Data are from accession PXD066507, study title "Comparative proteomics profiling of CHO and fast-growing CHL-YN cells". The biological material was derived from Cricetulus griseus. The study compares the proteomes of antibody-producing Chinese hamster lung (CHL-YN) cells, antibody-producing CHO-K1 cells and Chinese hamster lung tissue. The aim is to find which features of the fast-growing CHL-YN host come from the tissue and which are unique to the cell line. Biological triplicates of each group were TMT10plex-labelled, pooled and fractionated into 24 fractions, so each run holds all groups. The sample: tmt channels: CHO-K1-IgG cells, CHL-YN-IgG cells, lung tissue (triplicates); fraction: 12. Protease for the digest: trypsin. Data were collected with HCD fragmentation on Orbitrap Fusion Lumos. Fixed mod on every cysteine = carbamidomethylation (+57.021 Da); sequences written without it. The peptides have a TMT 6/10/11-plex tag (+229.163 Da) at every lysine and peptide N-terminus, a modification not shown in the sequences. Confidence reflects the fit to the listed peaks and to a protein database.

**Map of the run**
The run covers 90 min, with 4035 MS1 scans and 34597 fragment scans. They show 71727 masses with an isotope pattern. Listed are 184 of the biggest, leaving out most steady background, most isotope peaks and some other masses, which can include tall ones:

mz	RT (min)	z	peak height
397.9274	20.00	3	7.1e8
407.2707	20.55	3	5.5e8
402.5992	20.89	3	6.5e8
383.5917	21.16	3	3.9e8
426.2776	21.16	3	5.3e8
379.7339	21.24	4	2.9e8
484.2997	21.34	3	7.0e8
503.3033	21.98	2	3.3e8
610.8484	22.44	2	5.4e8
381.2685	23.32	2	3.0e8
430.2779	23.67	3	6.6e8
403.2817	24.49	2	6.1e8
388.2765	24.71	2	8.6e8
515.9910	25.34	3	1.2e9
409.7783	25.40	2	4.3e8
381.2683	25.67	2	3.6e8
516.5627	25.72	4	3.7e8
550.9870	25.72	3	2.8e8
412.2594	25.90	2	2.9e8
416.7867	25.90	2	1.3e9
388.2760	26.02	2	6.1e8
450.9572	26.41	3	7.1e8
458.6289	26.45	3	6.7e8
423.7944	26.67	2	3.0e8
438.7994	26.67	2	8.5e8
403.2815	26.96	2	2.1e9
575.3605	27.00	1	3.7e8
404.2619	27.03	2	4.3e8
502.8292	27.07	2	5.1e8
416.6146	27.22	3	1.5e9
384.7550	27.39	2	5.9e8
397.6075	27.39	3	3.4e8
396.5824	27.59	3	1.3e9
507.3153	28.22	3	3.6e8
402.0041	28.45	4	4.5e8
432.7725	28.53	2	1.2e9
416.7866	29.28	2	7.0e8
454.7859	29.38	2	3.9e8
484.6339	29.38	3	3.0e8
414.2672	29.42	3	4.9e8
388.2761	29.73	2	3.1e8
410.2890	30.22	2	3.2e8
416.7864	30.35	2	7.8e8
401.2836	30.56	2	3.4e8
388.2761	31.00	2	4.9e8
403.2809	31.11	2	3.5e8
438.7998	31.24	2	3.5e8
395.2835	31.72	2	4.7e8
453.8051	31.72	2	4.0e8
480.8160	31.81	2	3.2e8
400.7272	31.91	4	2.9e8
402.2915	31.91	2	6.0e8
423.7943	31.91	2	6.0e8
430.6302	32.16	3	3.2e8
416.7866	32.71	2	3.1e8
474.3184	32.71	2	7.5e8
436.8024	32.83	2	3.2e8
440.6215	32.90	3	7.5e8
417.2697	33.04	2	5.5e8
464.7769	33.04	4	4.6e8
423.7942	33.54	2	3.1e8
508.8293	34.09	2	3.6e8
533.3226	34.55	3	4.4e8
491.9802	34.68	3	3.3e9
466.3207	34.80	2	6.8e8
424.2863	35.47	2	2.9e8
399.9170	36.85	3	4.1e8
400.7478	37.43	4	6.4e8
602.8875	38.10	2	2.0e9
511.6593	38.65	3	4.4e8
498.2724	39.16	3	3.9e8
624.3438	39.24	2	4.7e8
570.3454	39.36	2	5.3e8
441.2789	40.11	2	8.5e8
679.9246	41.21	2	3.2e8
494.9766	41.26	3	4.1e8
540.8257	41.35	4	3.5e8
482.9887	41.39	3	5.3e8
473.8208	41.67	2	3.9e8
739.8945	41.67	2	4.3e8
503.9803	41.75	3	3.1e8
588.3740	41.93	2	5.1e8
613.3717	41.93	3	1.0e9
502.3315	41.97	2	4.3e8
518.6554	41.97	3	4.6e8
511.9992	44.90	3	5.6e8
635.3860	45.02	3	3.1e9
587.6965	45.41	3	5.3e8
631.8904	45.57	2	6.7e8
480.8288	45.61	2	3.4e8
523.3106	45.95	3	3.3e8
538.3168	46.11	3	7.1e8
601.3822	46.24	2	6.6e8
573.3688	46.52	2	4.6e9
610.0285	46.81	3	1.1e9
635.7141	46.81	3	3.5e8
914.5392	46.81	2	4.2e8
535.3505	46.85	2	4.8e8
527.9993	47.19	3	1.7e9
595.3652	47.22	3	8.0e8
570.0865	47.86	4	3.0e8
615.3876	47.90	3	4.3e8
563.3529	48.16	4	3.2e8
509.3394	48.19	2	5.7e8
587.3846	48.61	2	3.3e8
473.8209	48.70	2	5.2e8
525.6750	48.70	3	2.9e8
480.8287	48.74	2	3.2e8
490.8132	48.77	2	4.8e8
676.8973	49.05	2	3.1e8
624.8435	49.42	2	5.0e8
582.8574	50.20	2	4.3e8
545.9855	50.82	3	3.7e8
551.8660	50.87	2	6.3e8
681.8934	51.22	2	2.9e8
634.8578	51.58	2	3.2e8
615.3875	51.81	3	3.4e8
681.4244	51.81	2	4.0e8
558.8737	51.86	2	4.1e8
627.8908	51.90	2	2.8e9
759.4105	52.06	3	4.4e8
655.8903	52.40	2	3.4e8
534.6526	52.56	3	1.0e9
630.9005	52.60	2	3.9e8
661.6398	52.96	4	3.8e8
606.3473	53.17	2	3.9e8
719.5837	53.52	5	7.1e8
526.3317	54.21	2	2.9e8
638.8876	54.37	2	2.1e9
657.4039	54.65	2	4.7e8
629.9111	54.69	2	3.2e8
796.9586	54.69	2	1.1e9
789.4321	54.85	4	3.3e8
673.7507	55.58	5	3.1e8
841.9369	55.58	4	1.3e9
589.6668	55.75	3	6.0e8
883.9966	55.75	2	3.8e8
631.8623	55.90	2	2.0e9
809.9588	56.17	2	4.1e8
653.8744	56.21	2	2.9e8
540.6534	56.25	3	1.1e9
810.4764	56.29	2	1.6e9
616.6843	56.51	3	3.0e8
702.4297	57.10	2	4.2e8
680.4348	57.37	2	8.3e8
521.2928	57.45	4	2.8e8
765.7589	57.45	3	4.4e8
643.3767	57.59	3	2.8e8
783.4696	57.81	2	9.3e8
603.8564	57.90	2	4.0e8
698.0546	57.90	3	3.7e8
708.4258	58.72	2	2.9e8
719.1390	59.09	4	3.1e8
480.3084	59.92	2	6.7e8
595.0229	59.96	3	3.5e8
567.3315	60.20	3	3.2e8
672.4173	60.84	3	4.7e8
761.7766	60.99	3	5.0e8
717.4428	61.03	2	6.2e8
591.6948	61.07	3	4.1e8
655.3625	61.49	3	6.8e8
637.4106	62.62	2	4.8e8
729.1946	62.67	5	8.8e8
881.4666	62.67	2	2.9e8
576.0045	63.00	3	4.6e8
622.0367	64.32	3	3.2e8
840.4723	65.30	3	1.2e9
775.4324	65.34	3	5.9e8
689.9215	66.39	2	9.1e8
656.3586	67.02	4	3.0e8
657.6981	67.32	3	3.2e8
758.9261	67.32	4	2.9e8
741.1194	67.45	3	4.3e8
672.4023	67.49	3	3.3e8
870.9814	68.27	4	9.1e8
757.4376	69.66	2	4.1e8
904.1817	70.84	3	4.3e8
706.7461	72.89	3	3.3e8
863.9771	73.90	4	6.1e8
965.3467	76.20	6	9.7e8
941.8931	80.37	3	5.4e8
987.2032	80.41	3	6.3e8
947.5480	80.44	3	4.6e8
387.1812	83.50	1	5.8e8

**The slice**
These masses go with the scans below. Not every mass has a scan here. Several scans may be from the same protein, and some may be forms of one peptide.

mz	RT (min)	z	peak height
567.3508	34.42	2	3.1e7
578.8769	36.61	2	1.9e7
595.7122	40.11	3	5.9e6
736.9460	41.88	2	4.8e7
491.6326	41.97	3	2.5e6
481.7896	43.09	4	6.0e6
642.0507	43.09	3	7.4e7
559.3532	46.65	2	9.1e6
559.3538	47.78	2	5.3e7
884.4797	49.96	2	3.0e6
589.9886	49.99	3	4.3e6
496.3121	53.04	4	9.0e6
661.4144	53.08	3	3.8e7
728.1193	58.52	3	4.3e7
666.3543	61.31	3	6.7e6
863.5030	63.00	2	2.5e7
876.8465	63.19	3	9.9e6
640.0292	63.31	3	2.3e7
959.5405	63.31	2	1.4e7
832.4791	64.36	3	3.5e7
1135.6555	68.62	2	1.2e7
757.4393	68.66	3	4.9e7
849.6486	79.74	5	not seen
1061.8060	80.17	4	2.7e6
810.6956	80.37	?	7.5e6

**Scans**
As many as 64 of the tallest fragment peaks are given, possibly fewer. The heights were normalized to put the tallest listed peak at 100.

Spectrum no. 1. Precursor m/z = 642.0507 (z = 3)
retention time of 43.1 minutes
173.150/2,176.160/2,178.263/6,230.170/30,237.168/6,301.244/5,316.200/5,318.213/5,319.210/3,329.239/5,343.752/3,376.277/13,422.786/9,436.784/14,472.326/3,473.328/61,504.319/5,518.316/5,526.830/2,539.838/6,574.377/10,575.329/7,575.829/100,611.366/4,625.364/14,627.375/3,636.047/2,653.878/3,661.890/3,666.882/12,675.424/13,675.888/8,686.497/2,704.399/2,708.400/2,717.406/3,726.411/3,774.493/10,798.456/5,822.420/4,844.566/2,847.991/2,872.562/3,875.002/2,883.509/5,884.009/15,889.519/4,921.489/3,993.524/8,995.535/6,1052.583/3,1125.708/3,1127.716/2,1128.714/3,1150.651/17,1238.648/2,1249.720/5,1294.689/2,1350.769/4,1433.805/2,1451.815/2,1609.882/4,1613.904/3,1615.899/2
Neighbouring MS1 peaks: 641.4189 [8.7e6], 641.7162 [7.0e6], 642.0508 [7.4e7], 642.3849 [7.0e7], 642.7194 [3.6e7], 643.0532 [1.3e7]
Peak assignments: 230.170 -> intact tag; 237.168 -> y2(2+); 301.244 -> a1; 329.239 -> b1; 343.752 -> b2(2+); 376.277 -> y1; 436.784 -> b4(2+); 473.328 -> y2; 518.316 -> b5(2+); 574.377 -> y3; 575.829 -> b6(2+); 625.364 -> b7(2+); 636.047 -> parent-H2O(3+); 666.882 -> b8-H2O(2+); 675.424 -> y4; 675.888 -> b8(2+); 686.497 -> b2; 717.406 -> b9-H2O(2+); 726.411 -> b9(2+); 774.493 -> y5; 798.456 -> y10(2+); 844.566 -> a4; 872.562 -> b4; 889.519 -> y6; 1052.583 -> y7; 1150.651 -> b6; 1238.648 -> y9; 1249.720 -> b7; 1350.769 -> b8; 1433.805 -> b9-H2O; 1451.815 -> b9
Call: VKGEYDVTTPK (confidence 99%)

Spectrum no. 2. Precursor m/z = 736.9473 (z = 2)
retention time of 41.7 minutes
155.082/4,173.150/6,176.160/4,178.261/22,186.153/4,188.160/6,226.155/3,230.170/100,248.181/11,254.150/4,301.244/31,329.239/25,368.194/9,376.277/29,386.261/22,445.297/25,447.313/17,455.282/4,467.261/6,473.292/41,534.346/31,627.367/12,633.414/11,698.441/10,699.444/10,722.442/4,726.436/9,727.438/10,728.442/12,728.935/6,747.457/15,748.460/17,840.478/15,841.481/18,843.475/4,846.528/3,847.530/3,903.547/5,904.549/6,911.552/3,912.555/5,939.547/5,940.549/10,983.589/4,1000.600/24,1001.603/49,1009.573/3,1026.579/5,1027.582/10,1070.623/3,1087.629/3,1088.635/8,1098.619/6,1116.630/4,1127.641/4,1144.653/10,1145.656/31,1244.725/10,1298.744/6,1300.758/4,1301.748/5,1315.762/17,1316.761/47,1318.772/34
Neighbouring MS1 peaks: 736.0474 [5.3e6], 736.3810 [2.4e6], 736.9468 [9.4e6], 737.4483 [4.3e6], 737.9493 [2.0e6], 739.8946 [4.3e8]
Peak assignments: 155.082 -> PG internal; 230.170 -> intact tag; 254.150 -> PGV internal; 301.244 -> a1; 329.239 -> b1; 368.194 -> PGVN internal; 376.277 -> y1; 386.261 -> b2; 445.297 -> a3; 447.313 -> y2; 455.282 -> b3-H2O; 467.261 -> PGVNV internal; 473.292 -> b3; 534.346 -> y3; 627.367 -> b5; 633.414 -> y4; 698.441 -> a6; 726.436 -> b6; 747.457 -> y5; 840.478 -> b7; 846.528 -> y6; 903.547 -> y7; 904.549 -> y7+i; 911.552 -> a8; 939.547 -> b8; 1000.600 -> y8; 1026.579 -> b9; 1087.629 -> y9; 1144.653 -> y10
Call: VGSPGVNVSAK (confidence 99%)

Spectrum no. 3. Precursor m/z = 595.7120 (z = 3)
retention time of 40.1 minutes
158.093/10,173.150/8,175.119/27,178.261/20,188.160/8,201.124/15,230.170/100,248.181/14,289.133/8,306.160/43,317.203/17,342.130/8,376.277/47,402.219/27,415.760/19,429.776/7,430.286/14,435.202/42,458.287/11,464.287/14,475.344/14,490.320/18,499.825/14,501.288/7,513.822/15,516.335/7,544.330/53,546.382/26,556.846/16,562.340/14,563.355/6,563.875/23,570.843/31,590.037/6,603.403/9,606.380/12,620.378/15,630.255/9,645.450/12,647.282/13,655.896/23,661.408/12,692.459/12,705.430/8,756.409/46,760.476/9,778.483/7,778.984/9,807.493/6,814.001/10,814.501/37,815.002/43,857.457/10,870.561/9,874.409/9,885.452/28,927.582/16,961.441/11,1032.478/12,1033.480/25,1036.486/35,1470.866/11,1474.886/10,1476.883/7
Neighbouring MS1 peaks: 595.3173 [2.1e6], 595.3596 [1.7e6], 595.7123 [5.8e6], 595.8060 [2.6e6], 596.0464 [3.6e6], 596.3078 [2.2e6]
Peak assignments: 230.170 -> intact tag; 376.277 -> y1; 402.219 -> b2; 429.776 -> b4(2+); 458.287 -> b5(2+); 475.344 -> y2; 501.288 -> b3; 546.382 -> y3; 570.843 -> b7(2+); 590.037 -> parent-NH3(3+); 620.378 -> b8(2+); 645.450 -> y4; 655.896 -> b9(2+); 692.459 -> y9(2+); 705.430 -> b10(2+); 870.561 -> y6; 927.582 -> y7
Call: GDVKGPQVAVK (confidence 99%)

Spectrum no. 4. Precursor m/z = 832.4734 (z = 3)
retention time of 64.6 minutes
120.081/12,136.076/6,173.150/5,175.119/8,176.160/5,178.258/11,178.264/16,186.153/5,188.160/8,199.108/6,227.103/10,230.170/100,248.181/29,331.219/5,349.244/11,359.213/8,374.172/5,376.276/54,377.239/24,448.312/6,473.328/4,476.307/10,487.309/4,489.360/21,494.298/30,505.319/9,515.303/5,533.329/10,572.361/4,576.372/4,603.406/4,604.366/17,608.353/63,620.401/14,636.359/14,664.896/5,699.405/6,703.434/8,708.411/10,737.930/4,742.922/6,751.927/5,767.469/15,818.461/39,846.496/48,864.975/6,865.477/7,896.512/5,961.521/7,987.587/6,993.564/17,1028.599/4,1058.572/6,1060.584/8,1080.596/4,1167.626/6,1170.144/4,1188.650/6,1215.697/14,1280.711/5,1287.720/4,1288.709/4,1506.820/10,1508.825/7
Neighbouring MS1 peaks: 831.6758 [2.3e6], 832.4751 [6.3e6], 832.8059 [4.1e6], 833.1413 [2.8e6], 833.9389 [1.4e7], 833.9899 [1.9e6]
Peak assignments: 120.081 -> imm. F; 199.108 -> PE-CO internal; 227.103 -> PE internal; 230.170 -> intact tag; 331.219 -> a1; 359.213 -> b1; 374.172 -> PEF internal; 376.276 -> y1; 487.309 -> a3; 489.360 -> y2; 494.298 -> b5(2+); 515.303 -> b3; 572.361 -> VKD internal; 608.353 -> b7(2+); 620.401 -> y3; 664.896 -> b8(2+); 699.405 -> b9-H2O(2+); 708.411 -> b9(2+); 742.922 -> b10-H2O(2+); 751.927 -> b10(2+); 767.469 -> y4; 864.975 -> b12(2+); 865.477 -> b12(2+)+i; 896.512 -> y5; 987.587 -> b5; 993.564 -> y6; 1080.596 -> y7; 1167.626 -> y8; 1215.697 -> b7; 1280.711 -> y9; 1508.825 -> y11
Call: EGVKDIDISSPEFMIK (confidence 99%)

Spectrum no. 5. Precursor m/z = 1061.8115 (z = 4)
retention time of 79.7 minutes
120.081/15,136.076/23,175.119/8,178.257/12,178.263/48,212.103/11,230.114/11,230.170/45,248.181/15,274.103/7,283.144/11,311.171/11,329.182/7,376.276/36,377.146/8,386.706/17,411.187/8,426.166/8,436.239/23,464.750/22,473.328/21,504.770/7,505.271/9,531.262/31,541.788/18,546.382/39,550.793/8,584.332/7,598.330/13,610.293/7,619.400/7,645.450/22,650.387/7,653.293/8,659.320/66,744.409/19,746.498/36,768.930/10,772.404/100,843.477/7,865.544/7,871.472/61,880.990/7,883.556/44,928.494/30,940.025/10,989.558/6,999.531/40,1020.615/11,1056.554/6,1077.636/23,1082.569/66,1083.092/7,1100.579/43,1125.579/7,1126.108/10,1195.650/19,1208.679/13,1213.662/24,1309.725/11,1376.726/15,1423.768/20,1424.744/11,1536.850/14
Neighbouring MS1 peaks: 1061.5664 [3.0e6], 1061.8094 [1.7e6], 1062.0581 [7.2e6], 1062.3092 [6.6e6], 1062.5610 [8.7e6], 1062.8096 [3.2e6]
Peak assignments: 120.081 -> imm. F; 136.076 -> imm. Y; 212.103 -> TQ-H2O internal; 230.114 -> TQ internal; 230.170 -> intact tag; 274.103 -> SGE internal; 311.171 -> LQS-H2O internal; 329.182 -> LQS internal; 376.276 -> y1; 377.146 -> FDN internal; 426.166 -> YFD internal; 531.262 -> b3; 546.382 -> y3; 645.450 -> y4; 659.320 -> b4; 744.409 -> a5; 746.498 -> y5; 768.930 -> y12(2+); 772.404 -> b5; 843.477 -> a6; 865.544 -> y6-H2O; 871.472 -> b6; 880.990 -> y14-NH3(2+); 883.556 -> y6; 928.494 -> b7; 940.025 -> y15(2+); 989.558 -> y16(2+); 999.531 -> b8; 1020.615 -> y7; 1077.636 -> y8; 1082.569 -> y27(3+); 1100.579 -> b9; 1126.108 -> y19(2+); 1195.650 -> b10-H2O; 1208.679 -> y9; 1213.662 -> b10; 1309.725 -> y10; 1376.726 -> b11; 1423.768 -> y11; 1536.850 -> y12
Call: EGDQIVGATIYFDNLQSGEVTQLLNTMGHHTVGLK (confidence 99%)

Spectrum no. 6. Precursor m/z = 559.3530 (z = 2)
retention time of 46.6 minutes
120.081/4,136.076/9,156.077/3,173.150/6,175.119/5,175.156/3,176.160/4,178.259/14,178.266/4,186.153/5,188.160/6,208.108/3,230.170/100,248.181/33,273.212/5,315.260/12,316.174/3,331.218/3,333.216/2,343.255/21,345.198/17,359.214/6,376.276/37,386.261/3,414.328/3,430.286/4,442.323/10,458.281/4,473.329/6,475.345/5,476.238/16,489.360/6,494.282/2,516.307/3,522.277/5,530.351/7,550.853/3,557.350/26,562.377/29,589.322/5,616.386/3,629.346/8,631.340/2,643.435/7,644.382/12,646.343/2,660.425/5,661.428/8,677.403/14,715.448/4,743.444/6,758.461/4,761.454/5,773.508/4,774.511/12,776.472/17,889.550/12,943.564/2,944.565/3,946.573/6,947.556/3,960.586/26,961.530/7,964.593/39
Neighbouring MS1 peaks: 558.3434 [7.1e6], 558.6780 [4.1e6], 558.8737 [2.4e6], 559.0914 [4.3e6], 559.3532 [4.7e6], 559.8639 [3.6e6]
Peak assignments: 230.170 -> intact tag; 345.198 -> b1; 376.276 -> y1; 430.286 -> a2; 458.281 -> b2; 660.425 -> y5; 773.508 -> y6
Call: DLGLGGK (confidence 85%) / another sequence or form (confidence 15%)

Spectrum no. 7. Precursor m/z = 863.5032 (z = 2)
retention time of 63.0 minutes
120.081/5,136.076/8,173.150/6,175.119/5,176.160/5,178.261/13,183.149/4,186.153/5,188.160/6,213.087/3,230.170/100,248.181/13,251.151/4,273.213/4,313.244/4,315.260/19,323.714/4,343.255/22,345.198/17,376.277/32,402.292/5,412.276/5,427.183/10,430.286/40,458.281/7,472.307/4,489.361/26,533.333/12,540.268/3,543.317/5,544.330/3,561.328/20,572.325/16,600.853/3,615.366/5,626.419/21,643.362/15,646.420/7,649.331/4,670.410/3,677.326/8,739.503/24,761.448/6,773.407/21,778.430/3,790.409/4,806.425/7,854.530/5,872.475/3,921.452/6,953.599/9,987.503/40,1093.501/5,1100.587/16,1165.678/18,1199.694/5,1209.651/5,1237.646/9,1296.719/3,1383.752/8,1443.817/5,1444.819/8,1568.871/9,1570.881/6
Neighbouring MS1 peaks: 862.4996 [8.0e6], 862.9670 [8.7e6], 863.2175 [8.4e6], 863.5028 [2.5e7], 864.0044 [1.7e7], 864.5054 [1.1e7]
Peak assignments: 213.087 -> PD internal; 230.170 -> intact tag; 251.151 -> LH internal; 315.260 -> a1; 343.255 -> b1; 376.277 -> y1; 402.292 -> a2; 412.276 -> b2-H2O; 427.183 -> PDVD internal; 430.286 -> b2; 489.361 -> y2; 533.333 -> a3; 540.268 -> PDVDL internal; 543.317 -> b3-H2O; 561.328 -> b3; 626.419 -> y3; 677.326 -> PDVDLH internal; 739.503 -> y4; 773.407 -> b5; 854.530 -> y5; 872.475 -> b6; 953.599 -> y6; 987.503 -> b7; 1100.587 -> b8; 1165.678 -> y8; 1209.651 -> a9; 1237.646 -> b9; 1296.719 -> y9; 1383.752 -> y10
Call: ISMPDVDLHIK (confidence 50%) / ISMPDVDLHLK (confidence 50%)
Mass alone cannot separate the I and L versions.
Probable second peptide in the scan: DINAYNGDEPTNKLPFPIIDDKNR, charge 4, m/z 862.47; its peaks: 175.119 -> y1; 458.281 -> b2; 572.325 -> b3; 643.362 -> b4; 646.420 -> y3; 761.448 -> y4; 806.425 -> b5; 1199.694 -> y8; 1443.817 -> y10

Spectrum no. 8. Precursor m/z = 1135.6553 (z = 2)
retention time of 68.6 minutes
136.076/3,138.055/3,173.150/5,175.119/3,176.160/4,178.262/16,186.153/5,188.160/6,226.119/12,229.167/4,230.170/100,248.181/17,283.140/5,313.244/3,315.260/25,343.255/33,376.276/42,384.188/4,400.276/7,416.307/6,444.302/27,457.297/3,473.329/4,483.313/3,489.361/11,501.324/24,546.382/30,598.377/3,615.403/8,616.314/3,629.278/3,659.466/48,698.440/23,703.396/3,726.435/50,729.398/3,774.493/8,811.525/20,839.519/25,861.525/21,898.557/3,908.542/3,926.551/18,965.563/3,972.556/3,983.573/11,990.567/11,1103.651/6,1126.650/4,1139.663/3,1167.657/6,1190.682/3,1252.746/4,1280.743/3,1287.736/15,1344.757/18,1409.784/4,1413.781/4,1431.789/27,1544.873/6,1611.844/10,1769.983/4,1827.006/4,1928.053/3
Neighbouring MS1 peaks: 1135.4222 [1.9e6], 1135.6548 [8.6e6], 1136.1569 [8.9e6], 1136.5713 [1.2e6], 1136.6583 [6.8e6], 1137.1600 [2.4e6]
Peak assignments: 226.119 -> PQ internal; 230.170 -> intact tag; 283.140 -> GPQ internal; 315.260 -> a1; 343.255 -> b1; 376.276 -> y1; 384.188 -> TGPQ internal; 416.307 -> a2; 444.302 -> b2; 473.329 -> a3; 483.313 -> b3-H2O; 489.361 -> y2; 501.324 -> b3; 546.382 -> y3; 598.377 -> b4; 629.278 -> PSLESD internal; 659.466 -> y4; 698.440 -> a5; 726.435 -> b5; 774.493 -> y5; 811.525 -> a6; 839.519 -> b6; 861.525 -> y6; 898.557 -> a7; 908.542 -> b7-H2O; 926.551 -> b7; 965.563 -> b8-H2O; 972.556 -> y7-H2O; 983.573 -> b8; 990.567 -> y7; 1103.651 -> y8; 1126.650 -> parent-H2O(2+); 1139.663 -> a10; 1167.657 -> b10; 1190.682 -> y9; 1252.746 -> a11; 1280.743 -> b11; 1287.736 -> y10; 1344.757 -> y11; 1409.784 -> b12; 1413.781 -> y12-H2O; 1431.789 -> y12; 1544.873 -> y13; 1611.844 -> b14; 1769.983 -> y15; 1827.006 -> y16; 1928.053 -> y17
Call: LTGPQISGPSLESDLGLK (confidence 99%)

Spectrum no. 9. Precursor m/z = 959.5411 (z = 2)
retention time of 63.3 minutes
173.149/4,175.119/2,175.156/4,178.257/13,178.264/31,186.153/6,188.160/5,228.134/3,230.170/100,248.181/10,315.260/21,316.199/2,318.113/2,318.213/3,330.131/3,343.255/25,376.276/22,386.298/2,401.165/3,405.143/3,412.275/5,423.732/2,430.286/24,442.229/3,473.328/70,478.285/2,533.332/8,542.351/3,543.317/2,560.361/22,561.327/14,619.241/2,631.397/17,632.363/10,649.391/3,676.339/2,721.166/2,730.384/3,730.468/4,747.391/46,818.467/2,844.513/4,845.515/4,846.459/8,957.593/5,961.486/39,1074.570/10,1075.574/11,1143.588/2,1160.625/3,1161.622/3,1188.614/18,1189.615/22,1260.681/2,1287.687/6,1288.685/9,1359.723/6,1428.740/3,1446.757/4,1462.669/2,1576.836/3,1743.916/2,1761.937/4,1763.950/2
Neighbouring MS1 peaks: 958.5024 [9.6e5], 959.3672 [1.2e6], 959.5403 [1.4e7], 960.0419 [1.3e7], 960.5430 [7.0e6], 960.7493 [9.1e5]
Peak assignments: 228.134 -> LN internal; 230.170 -> intact tag; 315.260 -> a1; 318.113 -> MAD internal; 330.131 -> DVD internal; 343.255 -> b1; 376.276 -> y1; 401.165 -> ADVD internal; 405.143 -> SMAD internal; 412.275 -> b2-H2O; 430.286 -> b2; 442.229 -> VDLN internal; 473.328 -> y2; 533.332 -> a3; 542.351 -> y3-H2O; 543.317 -> b3-H2O; 560.361 -> y3; 561.327 -> b3; 631.397 -> y4; 632.363 -> b4; 730.468 -> y5; 747.391 -> b5; 818.467 -> a6; 844.513 -> y6; 845.515 -> y6+i; 846.459 -> b6; 957.593 -> y7; 961.486 -> b7; 1074.570 -> b8; 1075.574 -> b8+i; 1160.625 -> a9; 1161.622 -> a9+i; 1188.614 -> b9; 1189.615 -> b9+i; 1287.687 -> b10; 1288.685 -> b10+i
Call: ISMADVDLNVASPK (confidence 99%)

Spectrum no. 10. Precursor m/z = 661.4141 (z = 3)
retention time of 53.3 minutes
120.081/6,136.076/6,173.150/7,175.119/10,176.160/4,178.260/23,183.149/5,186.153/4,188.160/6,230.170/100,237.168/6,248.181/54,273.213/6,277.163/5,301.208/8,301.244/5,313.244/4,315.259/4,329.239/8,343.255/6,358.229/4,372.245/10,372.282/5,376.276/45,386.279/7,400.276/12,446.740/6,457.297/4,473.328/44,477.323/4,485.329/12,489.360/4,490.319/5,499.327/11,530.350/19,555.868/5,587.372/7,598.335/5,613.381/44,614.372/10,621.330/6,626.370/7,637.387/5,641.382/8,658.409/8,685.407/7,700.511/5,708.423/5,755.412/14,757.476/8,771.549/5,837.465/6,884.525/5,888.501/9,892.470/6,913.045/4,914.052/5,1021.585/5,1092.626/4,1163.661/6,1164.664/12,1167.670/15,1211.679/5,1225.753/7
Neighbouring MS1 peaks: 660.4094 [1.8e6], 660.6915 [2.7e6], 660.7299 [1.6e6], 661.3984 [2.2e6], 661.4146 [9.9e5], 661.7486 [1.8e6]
Peak assignments: 230.170 -> intact tag; 237.168 -> y2(2+); 315.259 -> a1; 343.255 -> b1; 376.276 -> y1; 386.279 -> b3(2+); 473.328 -> y2; 490.319 -> b5-H2O(2+); 499.327 -> b5(2+); 530.350 -> y3; 555.868 -> b6(2+); 613.381 -> b7(2+); 641.382 -> y4-NH3; 658.409 -> y4; 700.511 -> b2; 757.476 -> y5; 771.549 -> b3; 1211.679 -> y9; 1225.753 -> b7
Call: IKAPELDVQGPK (confidence 99%)

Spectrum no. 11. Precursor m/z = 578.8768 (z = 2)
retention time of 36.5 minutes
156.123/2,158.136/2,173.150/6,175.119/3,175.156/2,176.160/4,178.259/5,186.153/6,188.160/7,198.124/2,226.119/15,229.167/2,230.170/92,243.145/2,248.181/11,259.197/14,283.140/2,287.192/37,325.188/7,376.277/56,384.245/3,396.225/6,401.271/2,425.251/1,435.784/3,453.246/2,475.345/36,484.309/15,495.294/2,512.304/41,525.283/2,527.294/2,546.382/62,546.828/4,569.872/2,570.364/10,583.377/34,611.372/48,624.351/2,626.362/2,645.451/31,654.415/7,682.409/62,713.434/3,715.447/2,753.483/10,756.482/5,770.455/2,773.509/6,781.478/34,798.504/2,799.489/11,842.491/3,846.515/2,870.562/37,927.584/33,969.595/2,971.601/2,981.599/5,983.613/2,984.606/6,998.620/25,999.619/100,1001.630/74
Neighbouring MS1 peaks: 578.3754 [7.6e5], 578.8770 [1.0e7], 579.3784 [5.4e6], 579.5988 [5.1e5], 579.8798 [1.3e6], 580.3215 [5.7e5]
Compared with scan 3, this peptide measures about 628.38 Da lighter. Shared peaks include scan 3's y1, y2, y3, y4 and y6.
Peak assignments: 198.124 -> PQ-CO internal; 226.119 -> PQ internal; 230.170 -> intact tag; 259.197 -> a1; 287.192 -> b1; 325.188 -> PQV internal; 376.277 -> y1; 384.245 -> b2; 396.225 -> PQVA internal; 435.784 -> y6(2+); 475.345 -> y2; 484.309 -> a3; 495.294 -> PQVAV internal; 512.304 -> b3; 546.382 -> y3; 569.872 -> parent-H2O(2+); 570.364 -> parent-NH3(2+); 583.377 -> a4; 611.372 -> b4; 645.451 -> y4; 654.415 -> a5; 682.409 -> b5; 753.483 -> a6; 756.482 -> y5-NH3; 773.509 -> y5; 781.478 -> b6; 870.562 -> y6
Call: GPQVAVK (confidence 99%)

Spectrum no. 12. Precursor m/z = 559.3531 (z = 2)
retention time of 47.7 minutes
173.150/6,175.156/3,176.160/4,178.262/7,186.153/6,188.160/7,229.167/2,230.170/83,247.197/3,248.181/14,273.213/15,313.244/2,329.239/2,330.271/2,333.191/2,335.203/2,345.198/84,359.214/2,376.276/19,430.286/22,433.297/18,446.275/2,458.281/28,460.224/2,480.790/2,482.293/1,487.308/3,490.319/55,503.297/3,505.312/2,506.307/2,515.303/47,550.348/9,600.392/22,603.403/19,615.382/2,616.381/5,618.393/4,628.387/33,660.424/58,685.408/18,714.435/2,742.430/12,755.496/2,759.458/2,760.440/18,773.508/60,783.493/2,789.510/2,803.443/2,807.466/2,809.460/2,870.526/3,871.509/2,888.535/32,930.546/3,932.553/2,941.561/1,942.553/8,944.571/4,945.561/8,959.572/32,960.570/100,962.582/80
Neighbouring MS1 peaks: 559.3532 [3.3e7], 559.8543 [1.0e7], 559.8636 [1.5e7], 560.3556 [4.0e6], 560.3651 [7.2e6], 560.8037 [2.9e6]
The same precursor as scan 6. Recurring here: scan 6's b1, b2, y1, y5 and y6.
Peak assignments: 230.170 -> intact tag; 345.198 -> b1; 376.276 -> y1; 430.286 -> a2; 433.297 -> y2; 458.281 -> b2; 487.308 -> a3; 490.319 -> y3; 515.303 -> b3; 550.348 -> parent-H2O(2+); 600.392 -> a4; 603.403 -> y4; 628.387 -> b4; 660.424 -> y5; 685.408 -> b5; 714.435 -> a6; 742.430 -> b6; 773.508 -> y6
Call: DLGLGGK (confidence 99%)

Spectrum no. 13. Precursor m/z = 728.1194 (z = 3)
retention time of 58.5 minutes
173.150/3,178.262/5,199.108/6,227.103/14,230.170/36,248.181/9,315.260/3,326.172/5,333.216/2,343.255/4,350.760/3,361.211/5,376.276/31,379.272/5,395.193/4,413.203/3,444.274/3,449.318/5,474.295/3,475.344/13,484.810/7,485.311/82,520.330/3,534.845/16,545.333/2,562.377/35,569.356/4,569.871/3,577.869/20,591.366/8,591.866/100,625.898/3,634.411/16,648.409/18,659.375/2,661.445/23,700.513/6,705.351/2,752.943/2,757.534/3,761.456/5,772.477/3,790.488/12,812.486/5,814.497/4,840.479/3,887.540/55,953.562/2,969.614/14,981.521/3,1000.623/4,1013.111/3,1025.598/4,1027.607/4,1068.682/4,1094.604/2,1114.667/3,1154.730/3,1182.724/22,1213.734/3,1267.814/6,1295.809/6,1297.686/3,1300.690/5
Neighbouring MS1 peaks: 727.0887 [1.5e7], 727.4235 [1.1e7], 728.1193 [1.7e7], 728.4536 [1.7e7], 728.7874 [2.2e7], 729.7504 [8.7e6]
Peak assignments: 199.108 -> PE-CO internal; 227.103 -> PE internal; 230.170 -> intact tag; 315.260 -> a1; 326.172 -> PEV internal; 343.255 -> b1; 350.760 -> b2(2+); 376.276 -> y1; 379.272 -> b3(2+); 413.203 -> PEVS internal; 444.274 -> y6(2+); 475.344 -> y2; 485.311 -> b5(2+); 534.845 -> b6(2+); 562.377 -> y3; 591.866 -> b7(2+); 648.409 -> b8(2+); 661.445 -> y4; 700.513 -> b2; 752.943 -> b10-NH3(2+); 757.534 -> b3; 761.456 -> b10(2+); 772.477 -> y5-H2O; 790.488 -> y5; 887.540 -> y6; 969.614 -> b5; 1000.623 -> y7; 1068.682 -> b6; 1114.667 -> y8; 1154.730 -> a7; 1182.724 -> b7; 1213.734 -> y9; 1267.814 -> a8; 1295.809 -> b8
Call: LKGPDVNLPEVSVK (confidence 99%)

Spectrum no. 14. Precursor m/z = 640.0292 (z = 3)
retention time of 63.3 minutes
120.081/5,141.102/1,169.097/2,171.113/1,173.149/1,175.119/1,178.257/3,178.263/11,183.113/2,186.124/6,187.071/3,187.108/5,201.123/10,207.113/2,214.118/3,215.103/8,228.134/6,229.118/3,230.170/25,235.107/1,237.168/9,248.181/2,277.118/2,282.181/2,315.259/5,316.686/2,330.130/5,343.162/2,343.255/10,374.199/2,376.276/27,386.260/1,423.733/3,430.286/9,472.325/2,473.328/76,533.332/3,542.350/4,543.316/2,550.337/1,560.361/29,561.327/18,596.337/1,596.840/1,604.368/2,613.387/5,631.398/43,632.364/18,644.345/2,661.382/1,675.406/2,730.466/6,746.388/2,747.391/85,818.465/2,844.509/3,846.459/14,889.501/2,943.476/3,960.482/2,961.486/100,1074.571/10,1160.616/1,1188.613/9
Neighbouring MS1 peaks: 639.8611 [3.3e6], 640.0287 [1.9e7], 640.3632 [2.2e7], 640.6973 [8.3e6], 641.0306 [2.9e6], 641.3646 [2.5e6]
Same neutral mass as scan 9, in a different charge state and at about the same time. The peaks in common include scan 9's b8, b9, y1, y2, y3, y4, y5 and y6.
Peak assignments: 171.113 -> VA internal; 186.124 -> NV-CO internal; 187.071 -> AD internal; 187.108 -> DV-CO internal; 201.123 -> DL-CO internal; 214.118 -> NV internal; 215.103 -> DV internal; 228.134 -> LN internal; 229.118 -> DL internal; 230.170 -> intact tag; 237.168 -> y2(2+); 315.259 -> a1; 330.130 -> DVD internal; 343.162 -> DLN internal; 343.255 -> b1; 376.276 -> y1; 430.286 -> b2; 473.328 -> y2; 533.332 -> a3; 542.350 -> y3-H2O; 543.316 -> b3-H2O; 560.361 -> y3; 561.327 -> b3; 604.368 -> a4; 613.387 -> y4-H2O; 631.398 -> y4; 632.364 -> b4; 730.466 -> y5; 747.391 -> b5; 818.465 -> a6; 844.509 -> y6; 846.459 -> b6; 943.476 -> b7-H2O; 961.486 -> b7; 1074.571 -> b8; 1160.616 -> a9; 1188.613 -> b9
Call: ISMADVDLNVASPK (confidence 99%)

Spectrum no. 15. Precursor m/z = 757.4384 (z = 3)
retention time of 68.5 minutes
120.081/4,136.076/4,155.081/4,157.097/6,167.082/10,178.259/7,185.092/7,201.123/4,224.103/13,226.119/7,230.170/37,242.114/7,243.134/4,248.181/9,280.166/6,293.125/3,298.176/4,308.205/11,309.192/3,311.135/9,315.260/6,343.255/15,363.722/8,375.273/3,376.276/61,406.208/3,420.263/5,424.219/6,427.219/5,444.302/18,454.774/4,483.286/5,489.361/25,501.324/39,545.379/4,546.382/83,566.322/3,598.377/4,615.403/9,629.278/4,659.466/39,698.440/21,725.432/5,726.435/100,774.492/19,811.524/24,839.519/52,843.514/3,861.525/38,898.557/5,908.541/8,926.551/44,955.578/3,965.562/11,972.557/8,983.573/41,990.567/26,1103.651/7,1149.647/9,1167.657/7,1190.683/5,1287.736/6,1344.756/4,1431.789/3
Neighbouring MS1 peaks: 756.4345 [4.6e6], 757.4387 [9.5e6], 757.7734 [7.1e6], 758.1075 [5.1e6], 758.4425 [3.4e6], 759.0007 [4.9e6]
Same neutral mass as scan 8, at another charge and at about the same time. Shared peaks include that scan's y5, y6, y7, y8, y9, y10, y11 and y12.
Peak assignments: 155.081 -> GP internal; 157.097 -> PS-CO internal; 167.082 -> PS-H2O internal; 185.092 -> PS internal; 201.123 -> IS internal; 224.103 -> SGP-H2O internal; 226.119 -> PQ internal; 230.170 -> intact tag; 242.114 -> SGP internal; 243.134 -> LE internal; 280.166 -> PSL-H2O internal; 298.176 -> PSL internal; 315.260 -> a1; 343.255 -> b1; 376.276 -> y1; 427.219 -> PSLE internal; 444.302 -> b2; 489.361 -> y2; 501.324 -> b3; 546.382 -> y3; 598.377 -> b4; 629.278 -> PSLESD internal; 659.466 -> y4; 698.440 -> a5; 726.435 -> b5; 774.492 -> y5; 811.524 -> a6; 839.519 -> b6; 843.514 -> y6-H2O; 861.525 -> y6; 898.557 -> a7; 908.541 -> b7-H2O; 926.551 -> b7; 955.578 -> a8; 965.562 -> b8-H2O; 972.557 -> y7-H2O; 983.573 -> b8; 990.567 -> y7; 1103.651 -> y8; 1149.647 -> b10-H2O; 1167.657 -> b10; 1190.683 -> y9; 1287.736 -> y10; 1344.756 -> y11; 1431.789 -> y12
Call: LTGPQISGPSLESDLGLK (confidence 99%)

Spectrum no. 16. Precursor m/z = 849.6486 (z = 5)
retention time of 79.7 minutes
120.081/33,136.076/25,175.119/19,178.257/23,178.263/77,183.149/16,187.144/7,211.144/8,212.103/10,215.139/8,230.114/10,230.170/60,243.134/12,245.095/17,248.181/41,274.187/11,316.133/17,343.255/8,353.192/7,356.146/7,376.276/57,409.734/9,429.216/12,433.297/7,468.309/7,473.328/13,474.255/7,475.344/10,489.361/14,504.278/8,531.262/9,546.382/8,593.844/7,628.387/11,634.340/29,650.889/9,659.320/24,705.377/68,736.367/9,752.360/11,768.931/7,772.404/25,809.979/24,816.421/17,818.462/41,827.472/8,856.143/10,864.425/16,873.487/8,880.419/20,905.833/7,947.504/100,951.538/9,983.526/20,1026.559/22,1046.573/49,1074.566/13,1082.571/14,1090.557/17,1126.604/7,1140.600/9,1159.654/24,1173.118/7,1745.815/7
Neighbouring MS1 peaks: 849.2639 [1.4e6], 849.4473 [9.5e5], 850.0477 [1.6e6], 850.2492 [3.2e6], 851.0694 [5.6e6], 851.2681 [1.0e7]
The same neutral mass as scan 5, in a different charge state and at about the same time. The peaks in common include scan 5's b3, b4, b5, y1, y3 and y12(2+).
Peak assignments: 120.081 -> imm. F; 136.076 -> imm. Y; 230.170 -> intact tag; 376.276 -> y1; 489.361 -> y2; 531.262 -> b3; 546.382 -> y3; 659.320 -> b4; 768.931 -> y12(2+); 772.404 -> b5
Call: EGDQIVGATIYFDNLQSGEVTQLLNTMGHHTVGLK (confidence 60%) / another sequence or form (confidence 40%)

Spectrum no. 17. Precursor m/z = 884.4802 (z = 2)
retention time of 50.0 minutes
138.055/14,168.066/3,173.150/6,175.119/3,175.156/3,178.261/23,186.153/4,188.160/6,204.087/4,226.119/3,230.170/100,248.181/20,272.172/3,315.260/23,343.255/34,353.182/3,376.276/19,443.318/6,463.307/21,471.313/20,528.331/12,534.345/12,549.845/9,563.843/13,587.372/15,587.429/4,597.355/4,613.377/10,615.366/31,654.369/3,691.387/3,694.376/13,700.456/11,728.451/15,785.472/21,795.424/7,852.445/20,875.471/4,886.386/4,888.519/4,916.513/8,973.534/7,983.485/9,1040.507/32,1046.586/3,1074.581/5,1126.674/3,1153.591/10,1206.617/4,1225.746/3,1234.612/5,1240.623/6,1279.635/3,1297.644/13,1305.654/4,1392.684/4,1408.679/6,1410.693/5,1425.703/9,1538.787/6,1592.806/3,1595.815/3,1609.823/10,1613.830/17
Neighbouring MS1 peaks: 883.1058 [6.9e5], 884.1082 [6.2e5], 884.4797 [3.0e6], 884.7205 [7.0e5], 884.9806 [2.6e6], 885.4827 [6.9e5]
Peak assignments: 230.170 -> intact tag; 315.260 -> a1; 343.255 -> b1; 376.276 -> y1; 443.318 -> a2; 463.307 -> y2; 471.313 -> b2; 528.331 -> b3; 534.345 -> y3; 587.372 -> a4; 597.355 -> b4-H2O; 615.366 -> b4; 694.376 -> y4; 700.456 -> a5; 728.451 -> b5; 785.472 -> b6; 795.424 -> y5; 852.445 -> y6; 875.471 -> parent-H2O(2+); 888.519 -> a7; 916.513 -> b7; 973.534 -> b8; 983.485 -> y7; 1040.507 -> y8; 1046.586 -> a9; 1074.581 -> b9; 1153.591 -> y9; 1206.617 -> a10; 1234.612 -> b10; 1240.623 -> y10; 1279.635 -> y11-H2O; 1297.644 -> y11; 1305.654 -> b11; 1392.684 -> b12; 1408.679 -> y12-NH3; 1425.703 -> y12
Call: LQGSIGMGTCASK (confidence 99%)

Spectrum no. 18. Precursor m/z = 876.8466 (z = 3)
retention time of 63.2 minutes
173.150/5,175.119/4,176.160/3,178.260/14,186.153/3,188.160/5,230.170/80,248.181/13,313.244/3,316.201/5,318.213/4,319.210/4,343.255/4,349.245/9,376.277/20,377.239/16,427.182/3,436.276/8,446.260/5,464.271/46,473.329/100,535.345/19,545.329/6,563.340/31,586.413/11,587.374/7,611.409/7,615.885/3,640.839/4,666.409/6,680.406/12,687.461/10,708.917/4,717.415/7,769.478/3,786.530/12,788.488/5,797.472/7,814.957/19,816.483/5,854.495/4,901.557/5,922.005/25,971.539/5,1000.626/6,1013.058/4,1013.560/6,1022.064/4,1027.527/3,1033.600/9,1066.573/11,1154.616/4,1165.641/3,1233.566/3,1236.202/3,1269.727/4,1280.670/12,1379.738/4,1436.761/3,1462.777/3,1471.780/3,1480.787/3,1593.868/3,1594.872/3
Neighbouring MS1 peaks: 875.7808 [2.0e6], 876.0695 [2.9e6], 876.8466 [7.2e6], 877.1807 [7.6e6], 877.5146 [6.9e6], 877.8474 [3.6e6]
Peak assignments: 230.170 -> intact tag; 349.245 -> a1; 376.277 -> y1; 377.239 -> b1; 427.182 -> PDVD internal; 436.276 -> a2; 446.260 -> b2-H2O; 464.271 -> b2; 473.329 -> y2; 535.345 -> a3; 545.329 -> b3-H2O; 563.340 -> b3; 586.413 -> y3; 587.374 -> b7(2+); 611.409 -> PGVK internal; 615.885 -> b8(2+); 680.406 -> b9(2+); 687.461 -> y4; 708.917 -> b10(2+); 717.415 -> b5; 786.530 -> y5; 788.488 -> a6; 797.472 -> PGVKGE internal; 814.957 -> b12(2+); 816.483 -> b6; 901.557 -> y6; 922.005 -> b14(2+); 971.539 -> b15(2+); 1000.626 -> y7; 1013.058 -> b16-H2O(2+); 1013.560 -> b16-H2O(2+)+i; 1022.064 -> b16(2+); 1033.600 -> y16(2+); 1269.727 -> y10
Call: FSVPGVKGEGPDVDVTLPK (confidence 99%)

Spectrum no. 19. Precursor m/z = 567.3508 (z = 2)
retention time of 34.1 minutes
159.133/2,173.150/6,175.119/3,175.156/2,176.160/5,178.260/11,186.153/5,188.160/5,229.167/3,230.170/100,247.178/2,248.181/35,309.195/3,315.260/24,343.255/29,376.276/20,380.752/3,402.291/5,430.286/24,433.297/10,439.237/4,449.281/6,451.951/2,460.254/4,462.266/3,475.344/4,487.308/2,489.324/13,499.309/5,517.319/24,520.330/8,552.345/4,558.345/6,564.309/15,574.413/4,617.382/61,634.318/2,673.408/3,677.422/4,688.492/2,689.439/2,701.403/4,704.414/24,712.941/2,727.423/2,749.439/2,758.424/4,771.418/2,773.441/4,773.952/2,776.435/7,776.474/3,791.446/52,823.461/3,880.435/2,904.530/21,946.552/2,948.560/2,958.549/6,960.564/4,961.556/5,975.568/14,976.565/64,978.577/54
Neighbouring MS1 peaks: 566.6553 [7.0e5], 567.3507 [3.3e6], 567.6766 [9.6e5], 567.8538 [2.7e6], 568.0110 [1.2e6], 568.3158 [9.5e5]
Peak assignments: 230.170 -> intact tag; 309.195 -> y4(2+); 315.260 -> a1; 343.255 -> b1; 376.276 -> y1; 402.291 -> a2; 430.286 -> b2; 433.297 -> y2; 489.324 -> a3; 499.309 -> b3-H2O; 517.319 -> b3; 520.330 -> y3; 558.345 -> parent-H2O(2+); 617.382 -> y4; 673.408 -> a5; 701.403 -> b5; 704.414 -> y5; 758.424 -> b6; 773.441 -> y6-H2O; 791.446 -> y6
Call: LSSPSGK (confidence 90%)

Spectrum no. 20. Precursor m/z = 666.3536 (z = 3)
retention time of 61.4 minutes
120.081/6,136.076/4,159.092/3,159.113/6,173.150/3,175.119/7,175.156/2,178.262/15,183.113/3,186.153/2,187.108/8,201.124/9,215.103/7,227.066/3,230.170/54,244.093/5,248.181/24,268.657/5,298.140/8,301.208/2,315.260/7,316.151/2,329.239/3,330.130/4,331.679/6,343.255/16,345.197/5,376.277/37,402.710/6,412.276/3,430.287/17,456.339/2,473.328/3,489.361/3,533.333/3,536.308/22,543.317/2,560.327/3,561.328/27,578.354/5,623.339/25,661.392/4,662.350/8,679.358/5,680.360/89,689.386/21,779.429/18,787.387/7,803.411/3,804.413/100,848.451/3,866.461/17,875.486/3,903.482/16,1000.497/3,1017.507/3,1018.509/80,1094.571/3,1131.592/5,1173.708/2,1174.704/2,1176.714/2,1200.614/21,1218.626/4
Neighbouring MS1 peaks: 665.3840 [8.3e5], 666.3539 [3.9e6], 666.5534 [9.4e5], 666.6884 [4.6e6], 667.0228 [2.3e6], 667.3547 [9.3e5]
Peak assignments: 159.113 -> SV-CO internal; 183.113 -> LS-H2O internal; 187.108 -> SV internal; 201.124 -> LS internal; 215.103 -> DV internal; 230.170 -> intact tag; 244.093 -> QD internal; 268.657 -> y2(2+); 298.140 -> DLS-H2O internal; 315.260 -> a1; 316.151 -> DLS internal; 330.130 -> DVD internal; 331.679 -> y4-H2O(2+); 343.255 -> b1; 376.277 -> y1; 412.276 -> b2-H2O; 430.287 -> b2; 533.333 -> a3; 536.308 -> y2; 543.317 -> b3-H2O; 561.328 -> b3; 623.339 -> y3; 661.392 -> a4; 662.350 -> y4-H2O; 680.360 -> y4; 689.386 -> b4; 779.429 -> y5; 787.387 -> b5-NH3; 804.413 -> b5; 848.451 -> y6-H2O; 866.461 -> y6; 875.486 -> a6; 903.482 -> b6; 1000.497 -> b7-H2O; 1018.509 -> b7; 1094.571 -> y8; 1131.592 -> b8; 1200.614 -> b9-H2O; 1218.626 -> b9
Call: ISMQDVDLSVGSCK (confidence 99%)

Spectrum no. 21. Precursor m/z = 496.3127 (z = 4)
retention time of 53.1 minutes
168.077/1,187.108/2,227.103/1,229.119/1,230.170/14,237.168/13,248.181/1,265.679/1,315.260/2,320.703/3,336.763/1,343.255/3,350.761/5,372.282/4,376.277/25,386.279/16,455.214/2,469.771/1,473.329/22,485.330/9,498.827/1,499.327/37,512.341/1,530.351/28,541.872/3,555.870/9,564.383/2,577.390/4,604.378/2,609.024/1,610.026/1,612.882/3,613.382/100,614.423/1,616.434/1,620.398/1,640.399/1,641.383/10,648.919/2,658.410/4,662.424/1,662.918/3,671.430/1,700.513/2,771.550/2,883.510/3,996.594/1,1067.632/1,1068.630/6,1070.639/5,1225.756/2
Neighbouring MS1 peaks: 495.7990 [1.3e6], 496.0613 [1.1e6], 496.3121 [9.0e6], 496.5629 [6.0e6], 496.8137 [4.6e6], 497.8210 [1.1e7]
The same neutral mass as scan 10, at another charge and at about the same time. Recurring here: that scan's b6(2+), b7, b7(2+), y1, y2, y2(2+), y3 and y4.
Peak assignments: 227.103 -> PE internal; 229.119 -> LD internal; 230.170 -> intact tag; 237.168 -> y2(2+); 265.679 -> y3(2+); 315.260 -> a1; 343.255 -> b1; 350.761 -> b2(2+); 376.277 -> y1; 386.279 -> b3(2+); 455.214 -> PELD internal; 473.329 -> y2; 499.327 -> b5(2+); 512.341 -> y3-H2O; 530.351 -> y3; 555.870 -> b6(2+); 604.378 -> b7-H2O(2+); 613.382 -> b7(2+); 640.399 -> y4-H2O; 641.383 -> y4-NH3; 658.410 -> y4; 662.918 -> b8(2+); 700.513 -> b2; 771.550 -> b3; 1225.756 -> b7
Call: IKAPELDVQGPK (confidence 99%)

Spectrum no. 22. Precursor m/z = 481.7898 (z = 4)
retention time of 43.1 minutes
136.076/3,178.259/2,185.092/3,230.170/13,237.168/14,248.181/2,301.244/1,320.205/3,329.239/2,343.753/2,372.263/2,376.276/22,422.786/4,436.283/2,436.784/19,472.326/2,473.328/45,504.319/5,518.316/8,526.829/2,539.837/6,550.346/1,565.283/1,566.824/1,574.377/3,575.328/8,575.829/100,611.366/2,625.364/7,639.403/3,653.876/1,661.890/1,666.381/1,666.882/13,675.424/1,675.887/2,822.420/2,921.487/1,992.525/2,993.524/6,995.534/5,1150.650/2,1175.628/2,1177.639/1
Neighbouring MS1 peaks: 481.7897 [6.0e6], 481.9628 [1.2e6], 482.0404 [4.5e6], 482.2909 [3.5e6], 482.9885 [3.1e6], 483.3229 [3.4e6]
Same neutral mass as scan 1, at another charge and at about the same time. Recurring here: that scan's b6(2+), b7(2+), b8(2+), y1, y2, y2(2+), y3 and y4.
Peak assignments: 136.076 -> imm. Y; 230.170 -> intact tag; 237.168 -> y2(2+); 301.244 -> a1; 329.239 -> b1; 343.753 -> b2(2+); 372.263 -> b3(2+); 376.276 -> y1; 436.784 -> b4(2+); 473.328 -> y2; 518.316 -> b5(2+); 566.824 -> b6-H2O(2+); 574.377 -> y3; 575.829 -> b6(2+); 625.364 -> b7(2+); 666.882 -> b8-H2O(2+); 675.424 -> y4; 675.887 -> b8(2+); 1150.650 -> b6
Call: VKGEYDVTTPK (confidence 99%)

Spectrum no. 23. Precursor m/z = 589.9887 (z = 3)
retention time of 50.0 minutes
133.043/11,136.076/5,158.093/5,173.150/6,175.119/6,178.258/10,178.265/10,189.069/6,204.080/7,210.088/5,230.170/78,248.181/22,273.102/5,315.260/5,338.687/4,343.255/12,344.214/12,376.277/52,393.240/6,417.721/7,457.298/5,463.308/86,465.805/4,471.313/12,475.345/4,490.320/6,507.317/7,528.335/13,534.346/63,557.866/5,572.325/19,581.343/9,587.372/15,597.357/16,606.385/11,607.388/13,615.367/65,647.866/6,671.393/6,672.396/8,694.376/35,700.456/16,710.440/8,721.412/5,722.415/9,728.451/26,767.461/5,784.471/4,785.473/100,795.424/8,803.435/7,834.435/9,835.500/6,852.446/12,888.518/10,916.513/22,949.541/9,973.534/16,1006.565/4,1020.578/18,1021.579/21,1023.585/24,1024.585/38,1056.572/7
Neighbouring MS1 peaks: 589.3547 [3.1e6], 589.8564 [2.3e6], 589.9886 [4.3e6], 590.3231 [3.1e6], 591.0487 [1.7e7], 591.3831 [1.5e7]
Same neutral mass as scan 17, in a different charge state and at about the same time. Recurring here: scan 17's b7, b8, y1, y2, y3, y4, y5 and y6.
Peak assignments: 133.043 -> imm. C(cam); 189.069 -> GM internal; 230.170 -> intact tag; 315.260 -> a1; 338.687 -> y4-H2O(2+); 343.255 -> b1; 376.277 -> y1; 417.721 -> y6-H2O(2+); 463.308 -> y2; 471.313 -> b2; 528.335 -> b3; 534.346 -> y3; 587.372 -> a4; 597.357 -> b4-H2O; 615.367 -> b4; 694.376 -> y4; 700.456 -> a5; 710.440 -> b5-H2O; 728.451 -> b5; 767.461 -> b6-H2O; 785.473 -> b6; 795.424 -> y5; 834.435 -> y6-H2O; 852.446 -> y6; 888.518 -> a7; 916.513 -> b7; 973.534 -> b8; 1056.572 -> b9-H2O
Call: LQGSIGMGTCASK (confidence 99%)

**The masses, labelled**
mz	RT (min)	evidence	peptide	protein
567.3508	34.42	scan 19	LSSPSGK	Ahnak
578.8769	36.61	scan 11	GPQVAVK	Ahnak
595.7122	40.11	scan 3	GDVKGPQVAVK	Ahnak
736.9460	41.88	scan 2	VGSPGVNVSAK	Ahnak
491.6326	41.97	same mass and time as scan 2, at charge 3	VGSPGVNVSAK	Ahnak
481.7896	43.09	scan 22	VKGEYDVTTPK	Ahnak
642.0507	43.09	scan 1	VKGEYDVTTPK	Ahnak
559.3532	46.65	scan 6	DLGLGGK	Ahnak
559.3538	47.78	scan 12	DLGLGGK	Ahnak
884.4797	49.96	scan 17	LQGSIGMGTCASK	Ahnak
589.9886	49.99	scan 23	LQGSIGMGTCASK	Ahnak
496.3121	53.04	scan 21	IKAPELDVQGPK	Ahnak
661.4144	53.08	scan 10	IKAPELDVQGPK	Ahnak
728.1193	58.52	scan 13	LKGPDVNLPEVSVK	Ahnak
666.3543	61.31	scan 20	ISMQDVDLSVGSCK	Ahnak
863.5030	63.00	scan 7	ISMPDVDLHIK (I or L uncertain)	Ahnak
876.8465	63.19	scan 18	FSVPGVKGEGPDVDVTLPK	Ahnak
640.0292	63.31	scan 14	ISMADVDLNVASPK	Ahnak
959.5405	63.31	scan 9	ISMADVDLNVASPK	Ahnak
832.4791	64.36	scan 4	EGVKDIDISSPEFMIK	Ahnak
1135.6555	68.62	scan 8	LTGPQISGPSLESDLGLK	Ahnak
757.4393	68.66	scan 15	LTGPQISGPSLESDLGLK	Ahnak
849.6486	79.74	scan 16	EGDQIVGATIYFDNLQSGEVTQLLNTMGHHTVGLK (uncertain)	Ahnak, if the peptide is right
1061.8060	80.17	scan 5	EGDQIVGATIYFDNLQSGEVTQLLNTMGHHTVGLK	Ahnak
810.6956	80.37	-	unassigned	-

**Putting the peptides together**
- Scans 1, 2, 3, 4, 5, 6, 7, 8, 9, 10, 11, 12, 13, 14, 15, 17, 18, 19, 20, 21, 22 and 23: 16 peptides of Neuroblast differentiation-associated protein AHNAK isoform X20 (Ahnak, A0A9J7GVT0). These scans cover residues 52-86, 169-184, 255-272, 372-389, 393-405, 502-515, 529-539, 559-565, 571-584, 600-611, 638-656, 682-695, 699-709 and 713-723 of its 5551 residues. Scan 16 may belong here too.